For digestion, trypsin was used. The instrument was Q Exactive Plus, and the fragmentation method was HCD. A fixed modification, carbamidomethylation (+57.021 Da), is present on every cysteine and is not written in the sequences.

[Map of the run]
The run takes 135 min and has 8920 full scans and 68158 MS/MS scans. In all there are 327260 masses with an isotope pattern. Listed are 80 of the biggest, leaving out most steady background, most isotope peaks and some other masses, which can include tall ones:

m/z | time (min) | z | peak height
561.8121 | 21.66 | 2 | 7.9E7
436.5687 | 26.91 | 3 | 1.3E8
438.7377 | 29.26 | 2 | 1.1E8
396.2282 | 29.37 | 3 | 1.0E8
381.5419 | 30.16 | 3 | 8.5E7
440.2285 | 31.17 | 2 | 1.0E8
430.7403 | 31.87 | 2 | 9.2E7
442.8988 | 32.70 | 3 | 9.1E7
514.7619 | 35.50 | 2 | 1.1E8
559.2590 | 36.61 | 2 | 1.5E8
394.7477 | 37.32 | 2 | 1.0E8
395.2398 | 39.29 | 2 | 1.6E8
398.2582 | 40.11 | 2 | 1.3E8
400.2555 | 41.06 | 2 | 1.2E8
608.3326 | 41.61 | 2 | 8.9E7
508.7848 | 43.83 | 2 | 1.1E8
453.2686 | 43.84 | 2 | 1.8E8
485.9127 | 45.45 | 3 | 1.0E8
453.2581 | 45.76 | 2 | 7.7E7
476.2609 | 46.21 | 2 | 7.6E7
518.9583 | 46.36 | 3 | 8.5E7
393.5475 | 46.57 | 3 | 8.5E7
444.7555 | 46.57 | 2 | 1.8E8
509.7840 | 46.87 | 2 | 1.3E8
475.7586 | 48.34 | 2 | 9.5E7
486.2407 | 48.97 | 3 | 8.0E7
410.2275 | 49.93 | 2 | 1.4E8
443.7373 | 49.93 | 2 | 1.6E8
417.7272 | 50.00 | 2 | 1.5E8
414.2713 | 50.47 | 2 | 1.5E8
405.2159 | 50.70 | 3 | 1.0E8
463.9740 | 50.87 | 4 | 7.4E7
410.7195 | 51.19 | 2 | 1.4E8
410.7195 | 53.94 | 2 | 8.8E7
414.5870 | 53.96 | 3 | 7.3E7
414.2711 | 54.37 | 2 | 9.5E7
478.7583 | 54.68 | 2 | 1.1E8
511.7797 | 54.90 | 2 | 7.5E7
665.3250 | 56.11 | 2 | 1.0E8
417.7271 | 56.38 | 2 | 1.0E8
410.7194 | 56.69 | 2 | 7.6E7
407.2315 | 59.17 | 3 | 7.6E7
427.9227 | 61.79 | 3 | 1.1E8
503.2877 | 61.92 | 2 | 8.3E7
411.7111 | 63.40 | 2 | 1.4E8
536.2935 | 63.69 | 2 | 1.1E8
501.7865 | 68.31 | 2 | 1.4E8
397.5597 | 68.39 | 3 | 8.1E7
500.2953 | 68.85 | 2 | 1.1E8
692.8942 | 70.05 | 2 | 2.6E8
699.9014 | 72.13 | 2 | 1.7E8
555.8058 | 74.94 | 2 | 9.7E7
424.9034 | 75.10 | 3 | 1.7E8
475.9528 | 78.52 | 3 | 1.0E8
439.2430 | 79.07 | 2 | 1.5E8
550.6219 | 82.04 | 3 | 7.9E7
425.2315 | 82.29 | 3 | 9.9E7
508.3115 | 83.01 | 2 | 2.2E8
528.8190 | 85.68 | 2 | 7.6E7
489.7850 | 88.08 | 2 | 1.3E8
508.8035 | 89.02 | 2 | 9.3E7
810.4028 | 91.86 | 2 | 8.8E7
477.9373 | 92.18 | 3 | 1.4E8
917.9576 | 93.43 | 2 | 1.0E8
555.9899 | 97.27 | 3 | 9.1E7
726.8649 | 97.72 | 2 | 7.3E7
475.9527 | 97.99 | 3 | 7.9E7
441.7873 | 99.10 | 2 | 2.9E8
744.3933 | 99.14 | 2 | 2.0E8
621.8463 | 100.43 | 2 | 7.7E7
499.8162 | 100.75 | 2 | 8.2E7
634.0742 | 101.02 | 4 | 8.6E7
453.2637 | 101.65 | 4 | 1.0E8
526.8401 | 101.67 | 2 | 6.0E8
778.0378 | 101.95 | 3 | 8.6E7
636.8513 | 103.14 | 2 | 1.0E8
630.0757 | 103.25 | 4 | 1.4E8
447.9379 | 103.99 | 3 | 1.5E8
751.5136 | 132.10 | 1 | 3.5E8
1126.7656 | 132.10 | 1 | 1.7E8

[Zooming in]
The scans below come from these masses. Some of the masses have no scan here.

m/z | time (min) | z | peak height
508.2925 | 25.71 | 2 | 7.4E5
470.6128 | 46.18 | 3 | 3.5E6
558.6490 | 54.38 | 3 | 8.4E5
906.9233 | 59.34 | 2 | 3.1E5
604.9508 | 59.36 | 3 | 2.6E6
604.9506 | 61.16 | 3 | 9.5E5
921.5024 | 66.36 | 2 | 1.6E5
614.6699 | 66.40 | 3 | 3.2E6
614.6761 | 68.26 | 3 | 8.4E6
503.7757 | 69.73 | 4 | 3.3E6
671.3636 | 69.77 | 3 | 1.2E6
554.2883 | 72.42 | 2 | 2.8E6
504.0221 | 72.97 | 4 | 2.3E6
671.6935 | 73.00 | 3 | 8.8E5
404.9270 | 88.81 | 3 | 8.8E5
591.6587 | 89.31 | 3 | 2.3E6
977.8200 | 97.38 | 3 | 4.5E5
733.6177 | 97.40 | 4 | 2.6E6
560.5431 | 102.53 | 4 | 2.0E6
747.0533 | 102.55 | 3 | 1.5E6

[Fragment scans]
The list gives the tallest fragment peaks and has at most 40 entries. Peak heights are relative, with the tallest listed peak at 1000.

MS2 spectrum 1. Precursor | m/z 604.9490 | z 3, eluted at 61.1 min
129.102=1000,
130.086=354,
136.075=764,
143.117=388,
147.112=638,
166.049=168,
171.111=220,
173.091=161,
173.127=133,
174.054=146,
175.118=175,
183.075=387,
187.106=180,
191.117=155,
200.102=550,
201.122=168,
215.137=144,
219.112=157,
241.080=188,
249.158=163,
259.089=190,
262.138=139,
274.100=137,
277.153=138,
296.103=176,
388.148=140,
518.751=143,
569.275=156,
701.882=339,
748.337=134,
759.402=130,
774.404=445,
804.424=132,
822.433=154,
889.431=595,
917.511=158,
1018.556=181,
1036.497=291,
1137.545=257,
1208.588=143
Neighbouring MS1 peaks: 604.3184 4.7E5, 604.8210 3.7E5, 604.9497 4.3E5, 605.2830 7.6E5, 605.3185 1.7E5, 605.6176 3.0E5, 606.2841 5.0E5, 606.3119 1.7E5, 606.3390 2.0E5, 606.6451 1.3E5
Rank 1: AQEEFATFDQERVDK
Probability: 99%
Fragment assignments: 129.10 is y1-H2O, 147.11 is y1, 889.43 is y7, 200.10 is b2, 774.40 is y6, 183.08 is b2-NH3, 130.09 is y1-NH3, 1036.50 is y8, 1137.55 is y9, 569.28 is y9(2+), 518.75 is y8(2+), 1208.59 is y10, 262.14 is y2

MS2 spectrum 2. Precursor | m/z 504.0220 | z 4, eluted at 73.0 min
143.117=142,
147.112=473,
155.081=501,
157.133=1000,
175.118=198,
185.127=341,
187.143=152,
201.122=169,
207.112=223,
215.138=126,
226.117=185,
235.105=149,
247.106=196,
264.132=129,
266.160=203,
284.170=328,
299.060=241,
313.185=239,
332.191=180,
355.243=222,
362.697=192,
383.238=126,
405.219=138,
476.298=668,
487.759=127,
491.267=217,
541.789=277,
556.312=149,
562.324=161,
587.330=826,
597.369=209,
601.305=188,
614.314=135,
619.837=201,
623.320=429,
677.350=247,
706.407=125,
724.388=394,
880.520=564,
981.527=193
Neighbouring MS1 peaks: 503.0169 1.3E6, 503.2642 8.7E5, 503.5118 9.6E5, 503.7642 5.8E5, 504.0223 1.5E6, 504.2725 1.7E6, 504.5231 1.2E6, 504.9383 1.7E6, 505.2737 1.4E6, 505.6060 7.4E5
Rank 1: AIQYAIDN[Deamidated]DKPSVTLVHK
Probability: 98%
Fragment assignments: 157.13 is a2, 880.52 is y8, 147.11 is y1, 185.13 is b2, 284.17 is y2, 677.35 is y12(2+), 313.19 is b3, 597.37 is y5, 266.16 is y2-H2O, 619.84 is y11(2+), 562.32 is y10(2+), 383.24 is y3

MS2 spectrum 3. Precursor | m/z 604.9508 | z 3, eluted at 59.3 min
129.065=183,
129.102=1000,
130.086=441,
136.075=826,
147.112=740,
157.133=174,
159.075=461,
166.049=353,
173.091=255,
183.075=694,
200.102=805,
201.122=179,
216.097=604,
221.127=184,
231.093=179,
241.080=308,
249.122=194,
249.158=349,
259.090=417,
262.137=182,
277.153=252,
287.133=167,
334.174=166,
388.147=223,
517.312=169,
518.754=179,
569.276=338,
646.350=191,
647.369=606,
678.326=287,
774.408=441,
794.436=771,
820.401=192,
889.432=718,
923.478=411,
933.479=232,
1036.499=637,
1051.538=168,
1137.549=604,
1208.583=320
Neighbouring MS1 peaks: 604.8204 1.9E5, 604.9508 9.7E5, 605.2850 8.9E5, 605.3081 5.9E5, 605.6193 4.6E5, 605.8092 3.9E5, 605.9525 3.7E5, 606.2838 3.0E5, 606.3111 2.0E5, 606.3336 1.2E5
Same precursor as scan 1, but 2 min earlier. Recurring here: scan 1's y2, y6, y7, y8, y8(2+), y9, y9(2+) and y10.
Rank 1: AQEEFATFDQERVDK
Probability: 99%
Fragment assignments: 129.10 is y1-H2O, 200.10 is b2, 147.11 is y1, 889.43 is y7, 183.08 is b2-NH3, 1036.50 is y8, 1137.55 is y9, 774.41 is y6, 130.09 is y1-NH3, 259.09 is int EE, 569.28 is y9(2+), 1208.58 is y10, 241.08 is int EE-H2O, 678.33 is y11(2+), 173.09 is int AT, 249.12 is int TF, 646.35 is y5, 221.13 is int TF-CO, 262.14 is y2, 518.75 is y8(2+), 517.31 is y4

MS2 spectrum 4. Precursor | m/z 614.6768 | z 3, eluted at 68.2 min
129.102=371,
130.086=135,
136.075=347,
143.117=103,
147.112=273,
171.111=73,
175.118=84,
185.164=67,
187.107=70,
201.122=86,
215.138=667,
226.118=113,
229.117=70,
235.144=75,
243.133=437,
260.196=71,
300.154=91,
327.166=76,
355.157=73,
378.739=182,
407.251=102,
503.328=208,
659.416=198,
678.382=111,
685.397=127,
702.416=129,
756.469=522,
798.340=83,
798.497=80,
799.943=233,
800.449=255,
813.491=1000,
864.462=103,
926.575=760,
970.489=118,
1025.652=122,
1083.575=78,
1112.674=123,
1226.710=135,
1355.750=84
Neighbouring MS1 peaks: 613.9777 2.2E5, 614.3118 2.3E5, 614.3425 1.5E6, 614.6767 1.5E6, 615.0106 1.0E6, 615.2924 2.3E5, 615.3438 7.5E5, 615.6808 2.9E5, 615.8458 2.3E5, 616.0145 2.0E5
Rank 1: IEGSVENSVLGPGVTVRK isolated at M+1
Probability: 99%
Fragment assignments: 813.49 is y8, 926.58 is y9, 215.14 is a2, 756.47 is y7, 243.13 is b2, 129.10 is y1-H2O, 147.11 is y1, 800.45 is y16(2+) 13C, 799.94 is y16(2+), 503.33 is y4, 659.42 is y6, 378.74 is y7(2+), 130.09 is y1-NH3, 1226.71 is y12, 1112.67 is y11, 678.38 is y13(2+), 143.12 is int LG-CO, 864.46 is y17(2+), 407.25 is y8(2+), 300.15 is b3, 201.12 is int VT, 1355.75 is y13, 171.11 is int LG, 229.12 is int VE, 187.11 is int SV

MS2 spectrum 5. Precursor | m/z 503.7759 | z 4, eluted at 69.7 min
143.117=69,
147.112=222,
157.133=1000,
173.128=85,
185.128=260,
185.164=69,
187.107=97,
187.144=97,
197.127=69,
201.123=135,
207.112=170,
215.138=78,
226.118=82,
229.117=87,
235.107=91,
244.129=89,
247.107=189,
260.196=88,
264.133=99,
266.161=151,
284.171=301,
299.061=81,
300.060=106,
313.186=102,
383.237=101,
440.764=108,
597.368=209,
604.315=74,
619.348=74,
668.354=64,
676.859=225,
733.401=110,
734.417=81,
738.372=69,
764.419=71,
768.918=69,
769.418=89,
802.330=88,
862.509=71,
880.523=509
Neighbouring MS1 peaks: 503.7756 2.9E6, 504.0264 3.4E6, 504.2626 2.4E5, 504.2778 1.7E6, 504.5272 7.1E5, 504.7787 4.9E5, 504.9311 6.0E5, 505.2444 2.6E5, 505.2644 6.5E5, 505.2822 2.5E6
Compared with scan 2, this peptide measures about 0.98 Da lighter. Shared peaks include scan 2's b2, b3, y1, y2, y3, y5 and y8. Moved by the same mass, divided by the ion's charge: scan 2's y11(2+) to 619.35, y12(2+) to 676.86.
Rank 1: AIQYAIDNDKPSVTLVHK
Probability: 99%
Fragment assignments: 157.13 is a2, 880.52 is y8, 284.17 is y2, 185.13 is b2, 676.86 is y12(2+), 147.11 is y1, 597.37 is y5, 207.11 is int YA-CO, 266.16 is y2-H2O, 201.12 is int VT, 733.40 is y13(2+), 440.76 is y8(2+), 313.19 is b3, 383.24 is y3, 187.11 is int SV, 187.14 is int TL-CO, 235.11 is int YA, 769.42 is y14(2+) 13C, 244.13 is int DK, 229.12 is int ID, 173.13 is int VT-CO, 215.14 is int TL, 619.35 is y11(2+), 862.51 is y8-H2O, 768.92 is y14(2+), 197.13 is int TL-H2O

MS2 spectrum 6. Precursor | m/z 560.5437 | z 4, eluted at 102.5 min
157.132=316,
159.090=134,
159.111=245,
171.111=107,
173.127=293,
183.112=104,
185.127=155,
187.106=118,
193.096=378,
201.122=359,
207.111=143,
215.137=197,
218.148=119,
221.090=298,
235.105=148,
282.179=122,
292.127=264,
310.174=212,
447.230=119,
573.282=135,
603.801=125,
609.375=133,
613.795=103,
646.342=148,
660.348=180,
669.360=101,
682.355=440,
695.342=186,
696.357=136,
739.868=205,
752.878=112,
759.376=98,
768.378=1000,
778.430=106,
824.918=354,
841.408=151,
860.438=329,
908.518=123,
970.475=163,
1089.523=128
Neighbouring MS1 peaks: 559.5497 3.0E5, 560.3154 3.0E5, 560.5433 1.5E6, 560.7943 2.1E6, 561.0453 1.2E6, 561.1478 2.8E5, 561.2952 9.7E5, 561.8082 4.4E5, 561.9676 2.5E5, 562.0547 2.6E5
Rank 1: LSVGYALGN[Deamidated]GLRVAGDFTHYK
Probability: 98%
Fragment assignments: 768.38 is y14(2+), 682.36 is y12(2+), 193.10 is int GY-CO, 201.12 is b2, 824.92 is y15(2+), 860.44 is y16(2+), 157.13 is int AL-CO, 221.09 is int GY, 173.13 is a2, 292.13 is int GYA, 159.11 is int SV-CO, 310.17 is y2, 739.87 is y13(2+), 695.34 is y5, 970.48 is y18(2+), 185.13 is int AL, 235.11 is int YA, 207.11 is int YA-CO, 282.18 is b3-H2O, 447.23 is y3, 187.11 is int SV, 171.11 is int LG, 183.11 is b2-H2O, 759.38 is y14-H2O(2+)

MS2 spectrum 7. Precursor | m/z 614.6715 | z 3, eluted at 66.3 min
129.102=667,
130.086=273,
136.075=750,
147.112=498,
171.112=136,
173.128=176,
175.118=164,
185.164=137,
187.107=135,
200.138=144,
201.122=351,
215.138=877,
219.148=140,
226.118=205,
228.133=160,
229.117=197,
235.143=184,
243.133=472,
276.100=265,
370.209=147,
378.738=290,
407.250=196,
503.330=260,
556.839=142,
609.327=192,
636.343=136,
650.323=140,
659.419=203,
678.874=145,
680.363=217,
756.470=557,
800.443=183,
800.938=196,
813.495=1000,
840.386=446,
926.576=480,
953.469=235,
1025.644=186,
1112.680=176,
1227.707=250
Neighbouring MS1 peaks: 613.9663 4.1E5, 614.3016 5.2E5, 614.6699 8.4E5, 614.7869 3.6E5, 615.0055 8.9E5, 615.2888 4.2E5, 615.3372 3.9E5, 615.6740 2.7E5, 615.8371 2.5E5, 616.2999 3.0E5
Rank 1: IEGSVEN[Deamidated]SVLGPGVTVRK
Probability: 99%
Fragment assignments: 813.50 is y8, 215.14 is a2, 129.10 is y1-H2O, 756.47 is y7, 147.11 is y1, 926.58 is y9, 243.13 is b2, 201.12 is int VT, 378.74 is y7(2+), 130.09 is y1-NH3, 503.33 is y4, 1227.71 is y12, 659.42 is y6, 229.12 is int VE, 407.25 is y8(2+), 800.94 is y16(2+) 13C, 1025.64 is y10, 800.44 is y16(2+), 1112.68 is y11, 173.13 is int VT-CO, 678.87 is y13(2+), 556.84 is y11(2+), 171.11 is int LG, 187.11 is int SV

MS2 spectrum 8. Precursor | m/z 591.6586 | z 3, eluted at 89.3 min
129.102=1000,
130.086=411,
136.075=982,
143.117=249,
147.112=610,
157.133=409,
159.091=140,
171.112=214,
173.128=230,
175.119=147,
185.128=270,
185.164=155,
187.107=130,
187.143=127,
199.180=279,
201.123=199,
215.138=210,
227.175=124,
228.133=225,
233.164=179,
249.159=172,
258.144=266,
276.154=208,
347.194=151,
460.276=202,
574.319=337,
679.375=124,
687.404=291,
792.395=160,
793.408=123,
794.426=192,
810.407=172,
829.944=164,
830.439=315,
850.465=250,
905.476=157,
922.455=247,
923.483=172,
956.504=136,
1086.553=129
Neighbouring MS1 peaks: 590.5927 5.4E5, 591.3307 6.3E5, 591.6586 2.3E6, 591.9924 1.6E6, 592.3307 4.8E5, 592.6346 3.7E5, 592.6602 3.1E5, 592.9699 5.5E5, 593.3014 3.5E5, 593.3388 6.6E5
Rank 1: LGGLGHTSSLYINLAEK
Probability: 99%
Fragment assignments: 129.10 is y1-H2O, 136.08 is Y immonium, 147.11 is y1, 130.09 is y1-NH3, 157.13 is int LA-CO, 574.32 is y5, 830.44 is y16(2+), 687.40 is y6, 185.13 is int LA, 258.14 is y2-H2O, 850.47 is y7, 143.12 is a2, 173.13 is int SL-CO, 228.13 is b3, 171.11 is b2, 276.15 is y2, 460.28 is y4, 201.12 is int SL, 810.41 is b9, 923.48 is b10, 792.40 is b9-H2O, 905.48 is b10-H2O, 347.19 is y3, 1086.55 is b11, 793.41 is y15-NH3(2+)

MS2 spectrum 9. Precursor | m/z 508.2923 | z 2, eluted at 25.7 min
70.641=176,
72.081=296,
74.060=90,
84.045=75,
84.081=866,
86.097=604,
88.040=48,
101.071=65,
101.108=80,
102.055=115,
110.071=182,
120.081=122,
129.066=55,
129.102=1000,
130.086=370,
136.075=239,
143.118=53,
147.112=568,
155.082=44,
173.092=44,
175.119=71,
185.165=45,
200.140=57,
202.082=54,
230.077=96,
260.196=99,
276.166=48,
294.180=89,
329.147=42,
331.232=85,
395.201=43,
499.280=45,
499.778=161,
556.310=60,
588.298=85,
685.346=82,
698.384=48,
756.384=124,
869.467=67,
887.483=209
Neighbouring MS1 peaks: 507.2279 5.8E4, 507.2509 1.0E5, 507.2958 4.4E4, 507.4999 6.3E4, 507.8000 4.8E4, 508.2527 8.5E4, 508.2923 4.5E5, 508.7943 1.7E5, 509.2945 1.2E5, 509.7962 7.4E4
Rank 1: KGQEIEALK
Probability: 99%
Fragment assignments: 129.10 is y1-H2O, 84.08 is K-NH3 immonium, 86.10 is L/I immonium, 147.11 is y1, 130.09 is y1-NH3, 887.48 is y8, 499.78 is prec-NH3(2+), 756.38 is b7, 102.06 is E immonium, 260.20 is y2, 331.23 is y3, 685.35 is b6, 101.11 is a1, 84.05 is E-H2O immonium, 869.47 is b8, 101.07 is Q immonium, 556.31 is b5, 499.28 is prec-H2O(2+)

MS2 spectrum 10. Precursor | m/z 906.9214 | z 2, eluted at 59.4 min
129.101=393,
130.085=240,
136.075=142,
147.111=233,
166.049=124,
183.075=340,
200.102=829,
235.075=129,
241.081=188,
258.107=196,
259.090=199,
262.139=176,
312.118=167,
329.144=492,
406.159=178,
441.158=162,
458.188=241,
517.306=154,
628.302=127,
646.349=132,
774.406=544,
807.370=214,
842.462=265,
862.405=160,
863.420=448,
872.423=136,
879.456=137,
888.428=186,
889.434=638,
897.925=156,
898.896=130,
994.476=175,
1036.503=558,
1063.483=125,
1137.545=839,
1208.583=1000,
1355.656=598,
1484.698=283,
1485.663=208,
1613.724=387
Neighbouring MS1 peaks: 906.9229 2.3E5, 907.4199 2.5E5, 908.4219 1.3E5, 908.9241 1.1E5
Same neutral mass as scan 3, in a different charge state and at about the same time. The peaks in common include that scan's y2, y4, y5, y6, y7, y8, y9 and y10.
Rank 1: AQEEFATFDQERVDK
Probability: 99%
Fragment assignments: 1208.58 is y10, 1137.55 is y9, 200.10 is b2, 889.43 is y7, 1355.66 is y11, 1036.50 is y8, 774.41 is y6, 329.14 is b3, 129.10 is y1-H2O, 1613.72 is y13, 183.08 is b2-NH3, 1484.70 is y12, 458.19 is b4, 130.09 is y1-NH3, 147.11 is y1, 807.37 is y13(2+), 259.09 is int EE, 258.11 is int QE, 241.08 is int EE-H2O, 406.16 is int EEF, 262.14 is y2, 312.12 is b3-NH3, 441.16 is b4-NH3, 862.41 is y14-H2O(2+), 897.93 is prec-H2O(2+), 517.31 is y4, 646.35 is y5

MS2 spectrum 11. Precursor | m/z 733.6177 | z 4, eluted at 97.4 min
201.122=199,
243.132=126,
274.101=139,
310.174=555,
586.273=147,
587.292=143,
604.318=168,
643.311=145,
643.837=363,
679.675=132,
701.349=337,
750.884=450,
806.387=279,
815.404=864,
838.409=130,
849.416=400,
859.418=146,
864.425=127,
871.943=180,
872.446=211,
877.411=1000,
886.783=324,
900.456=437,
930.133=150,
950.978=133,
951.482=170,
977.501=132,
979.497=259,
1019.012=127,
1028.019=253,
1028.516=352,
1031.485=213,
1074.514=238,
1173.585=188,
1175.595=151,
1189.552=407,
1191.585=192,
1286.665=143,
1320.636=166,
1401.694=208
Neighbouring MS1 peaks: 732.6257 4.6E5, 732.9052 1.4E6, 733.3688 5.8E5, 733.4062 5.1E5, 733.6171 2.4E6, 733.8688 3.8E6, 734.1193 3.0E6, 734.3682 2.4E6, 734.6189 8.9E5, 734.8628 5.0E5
Rank 1: SGEGGVRYAPGTGIEVDLVYRATSGEYK
Probability: 99%
Fragment assignments: 877.41 is b9, 815.40 is y14(2+), 310.17 is y2, 750.88 is y13(2+), 900.46 is y16(2+), 1189.55 is b13, 849.42 is a9, 643.84 is y11(2+), 1028.52 is y19(2+) 13C, 701.35 is y12(2+), 886.78 is y25(3+), 979.50 is y18(2+), 1028.02 is y19(2+), 1074.51 is y9, 1031.49 is b11, 872.45 is y15(2+) 13C, 1401.69 is y12, 1173.59 is y10, 871.94 is y15(2+), 951.48 is y17(2+) 13C, 586.27 is b13-H2O(2+), 643.31 is b7, 1286.67 is y11, 587.29 is y10(2+), 274.10 is b3, 950.98 is y17(2+), 1019.01 is y19-H2O(2+), 243.13 is int IE

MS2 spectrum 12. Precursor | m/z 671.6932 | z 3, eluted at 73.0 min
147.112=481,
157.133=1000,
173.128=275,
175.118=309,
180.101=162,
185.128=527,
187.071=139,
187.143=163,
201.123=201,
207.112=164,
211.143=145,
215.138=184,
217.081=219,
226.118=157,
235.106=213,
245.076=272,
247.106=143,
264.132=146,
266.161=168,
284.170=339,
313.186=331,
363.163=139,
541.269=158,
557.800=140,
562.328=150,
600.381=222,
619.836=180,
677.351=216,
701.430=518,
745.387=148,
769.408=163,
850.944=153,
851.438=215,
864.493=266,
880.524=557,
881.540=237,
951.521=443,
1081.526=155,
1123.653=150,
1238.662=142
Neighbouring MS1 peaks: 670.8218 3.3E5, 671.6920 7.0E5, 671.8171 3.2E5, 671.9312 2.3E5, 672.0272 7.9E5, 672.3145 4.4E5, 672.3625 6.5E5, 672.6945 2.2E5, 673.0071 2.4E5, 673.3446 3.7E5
Same neutral mass as scan 2, at another charge and at about the same time. Recurring here: scan 2's b2, b3, y1, y2, y8, y10(2+), y11(2+) and y12(2+).
Rank 1: AIQYAIDN[Deamidated]DKPSVTLVHK
Probability: 98%
Fragment assignments: 157.13 is a2, 880.52 is y8, 185.13 is b2, 147.11 is y1, 284.17 is y2, 313.19 is b3, 173.13 is int VT-CO, 677.35 is y12(2+), 851.44 is y15(2+) 13C, 235.11 is int YA, 201.12 is int VT, 215.14 is int TL, 619.84 is y11(2+), 266.16 is y2-H2O, 207.11 is int YA-CO, 769.41 is y14(2+), 187.14 is int TL-CO, 850.94 is y15(2+), 1123.65 is y10, 562.33 is y10(2+), 1238.66 is y11, 363.16 is int QYA

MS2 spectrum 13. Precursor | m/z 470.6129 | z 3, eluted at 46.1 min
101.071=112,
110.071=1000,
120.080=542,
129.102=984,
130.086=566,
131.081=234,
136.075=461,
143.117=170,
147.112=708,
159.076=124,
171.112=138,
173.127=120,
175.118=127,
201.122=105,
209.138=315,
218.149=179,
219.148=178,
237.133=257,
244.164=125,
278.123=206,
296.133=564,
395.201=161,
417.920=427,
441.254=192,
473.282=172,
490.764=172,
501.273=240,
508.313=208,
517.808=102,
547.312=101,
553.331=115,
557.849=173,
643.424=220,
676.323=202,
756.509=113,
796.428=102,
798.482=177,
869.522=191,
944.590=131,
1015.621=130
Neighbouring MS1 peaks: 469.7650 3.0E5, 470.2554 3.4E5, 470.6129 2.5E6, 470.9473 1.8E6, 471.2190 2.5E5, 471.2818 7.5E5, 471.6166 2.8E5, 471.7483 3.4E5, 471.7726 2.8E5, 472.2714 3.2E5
Rank 1: SAHVASTLGRIVAK
Probability: 99%
Fragment assignments: 110.07 is H immonium, 129.10 is y1-H2O, 147.11 is y1, 130.09 is y1-NH3, 296.13 is b3, 417.92 is y12(3+), 209.14 is int HV-CO, 237.13 is int HV, 131.08 is a2, 643.42 is y6, 508.31 is y10(2+), 278.12 is b3-H2O, 218.15 is y2, 557.85 is y11(2+), 490.76 is b10(2+), 143.12 is int VA-CO, 395.20 is b4, 171.11 is int VA, 944.59 is y9, 1015.62 is y10, 159.08 is b2, 756.51 is y7, 201.12 is y2-NH3, 547.31 is b11(2+)

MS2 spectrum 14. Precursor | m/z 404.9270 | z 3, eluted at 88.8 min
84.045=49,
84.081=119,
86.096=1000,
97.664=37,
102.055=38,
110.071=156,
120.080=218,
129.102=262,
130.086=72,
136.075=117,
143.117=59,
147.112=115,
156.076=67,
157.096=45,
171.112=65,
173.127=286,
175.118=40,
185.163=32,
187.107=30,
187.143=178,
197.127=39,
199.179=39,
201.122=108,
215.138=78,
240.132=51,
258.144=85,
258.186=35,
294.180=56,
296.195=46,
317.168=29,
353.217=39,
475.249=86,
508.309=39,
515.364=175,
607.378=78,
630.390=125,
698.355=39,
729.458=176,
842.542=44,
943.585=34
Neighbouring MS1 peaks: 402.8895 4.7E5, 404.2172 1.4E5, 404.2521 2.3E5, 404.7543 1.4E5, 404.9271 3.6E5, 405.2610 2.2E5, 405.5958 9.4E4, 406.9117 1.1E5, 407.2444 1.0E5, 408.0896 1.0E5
Rank 1: IGVTIVDVRLK
Probability: 99%
Fragment assignments: 86.10 is L/I immonium, 173.13 is int VT-CO, 129.10 is y1-H2O, 187.14 is int TI-CO, 729.46 is y6, 515.36 is y4, 630.39 is y5, 84.08 is K-NH3 immonium, 147.11 is y1, 201.12 is int VT, 258.14 is int GVT, 215.14 is int TI, 130.09 is y1-NH3, 171.11 is b2, 143.12 is a2, 240.13 is int GVT-H2O, 157.10 is int GV, 842.54 is y7, 197.13 is int TI-H2O, 353.22 is b4-H2O, 258.19 is y4(2+), 943.59 is y8

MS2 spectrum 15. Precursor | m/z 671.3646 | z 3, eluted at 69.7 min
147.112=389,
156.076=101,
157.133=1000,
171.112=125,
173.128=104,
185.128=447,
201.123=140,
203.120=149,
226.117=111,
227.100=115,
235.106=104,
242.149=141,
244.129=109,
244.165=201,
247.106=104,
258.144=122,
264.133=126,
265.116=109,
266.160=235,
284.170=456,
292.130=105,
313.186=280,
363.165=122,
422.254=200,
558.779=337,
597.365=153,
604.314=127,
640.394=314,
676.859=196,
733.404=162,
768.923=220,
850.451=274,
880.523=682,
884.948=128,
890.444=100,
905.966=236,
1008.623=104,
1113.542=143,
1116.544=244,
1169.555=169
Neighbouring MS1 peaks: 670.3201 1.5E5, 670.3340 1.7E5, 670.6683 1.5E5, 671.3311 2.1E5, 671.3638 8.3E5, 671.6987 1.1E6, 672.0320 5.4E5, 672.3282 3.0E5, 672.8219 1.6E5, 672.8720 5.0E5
Same neutral mass as scan 5, at another charge and at about the same time. Recurring here: scan 5's b3, y1, y2, y5, y8, y12(2+), y13(2+) and y14(2+).
Rank 1: AIQYAIDNDKPSVTLVHK
Probability: 99%
Fragment assignments: 157.13 is a2, 880.52 is y8, 284.17 is y2, 185.13 is b2, 147.11 is y1, 313.19 is b3, 850.45 is y15(2+), 905.97 is y16-NH3(2+), 266.16 is y2-H2O, 768.92 is y14(2+), 676.86 is y12(2+), 733.40 is y13(2+), 597.37 is y5, 242.15 is int IQ, 201.12 is int VT, 264.13 is int QY-CO, 363.17 is int QYA, 244.13 is int DK, 292.13 is int QY, 173.13 is int VT-CO, 235.11 is int YA, 1008.62 is y9

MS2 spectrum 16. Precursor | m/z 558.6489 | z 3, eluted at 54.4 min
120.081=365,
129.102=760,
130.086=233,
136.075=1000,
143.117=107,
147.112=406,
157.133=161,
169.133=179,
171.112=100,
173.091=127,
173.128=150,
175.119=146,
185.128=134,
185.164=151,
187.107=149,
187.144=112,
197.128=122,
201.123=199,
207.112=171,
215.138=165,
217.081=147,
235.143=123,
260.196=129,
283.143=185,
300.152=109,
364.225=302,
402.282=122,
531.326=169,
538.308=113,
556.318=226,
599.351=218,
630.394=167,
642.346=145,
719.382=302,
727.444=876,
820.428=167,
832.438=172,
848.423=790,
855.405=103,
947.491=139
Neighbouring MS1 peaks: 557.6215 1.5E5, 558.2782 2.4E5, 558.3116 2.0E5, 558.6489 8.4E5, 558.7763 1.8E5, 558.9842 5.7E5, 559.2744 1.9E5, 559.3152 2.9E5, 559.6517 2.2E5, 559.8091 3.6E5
Rank 1: RIGGATYQ[Deamidated]VPVEVRK
Probability: 99%
Fragment assignments: 136.08 is Y immonium, 727.44 is y6, 848.42 is b8, 129.10 is y1-H2O, 147.11 is y1, 364.23 is y6(2+), 719.38 is b7, 130.09 is y1-NH3, 556.32 is b6, 169.13 is int VP-CO, 531.33 is y4, 630.39 is y5, 820.43 is a8, 947.49 is b9, 173.09 is int AT, 402.28 is y3, 197.13 is int VP, 538.31 is b6-H2O, 143.12 is int IG-CO, 171.11 is int IG

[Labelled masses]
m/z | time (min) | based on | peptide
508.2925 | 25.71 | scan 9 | KGQEIEALK
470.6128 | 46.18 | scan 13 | SAHVASTLGRIVAK
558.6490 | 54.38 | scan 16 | RIGGATYQ[Deamidated]VPVEVRK
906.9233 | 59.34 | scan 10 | AQEEFATFDQERVDK
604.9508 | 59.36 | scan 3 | AQEEFATFDQERVDK
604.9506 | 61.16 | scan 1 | AQEEFATFDQERVDK
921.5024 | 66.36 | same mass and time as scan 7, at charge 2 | IEGSVEN[Deamidated]SVLGPGVTVRK
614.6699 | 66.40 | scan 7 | IEGSVEN[Deamidated]SVLGPGVTVRK
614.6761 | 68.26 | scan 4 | IEGSVENSVLGPGVTVRK isolated at M+1
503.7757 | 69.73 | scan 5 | AIQYAIDNDKPSVTLVHK
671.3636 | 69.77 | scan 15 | AIQYAIDNDKPSVTLVHK
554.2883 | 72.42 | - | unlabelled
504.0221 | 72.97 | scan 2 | AIQYAIDN[Deamidated]DKPSVTLVHK
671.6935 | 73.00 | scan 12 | AIQYAIDN[Deamidated]DKPSVTLVHK
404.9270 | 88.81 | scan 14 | IGVTIVDVRLK
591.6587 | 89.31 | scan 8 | LGGLGHTSSLYINLAEK
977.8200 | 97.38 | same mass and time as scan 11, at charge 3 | SGEGGVRYAPGTGIEVDLVYRATSGEYK
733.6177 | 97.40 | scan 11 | SGEGGVRYAPGTGIEVDLVYRATSGEYK
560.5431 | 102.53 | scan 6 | LSVGYALGN[Deamidated]GLRVAGDFTHYK
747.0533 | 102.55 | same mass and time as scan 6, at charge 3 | LSVGYALGN[Deamidated]GLRVAGDFTHYK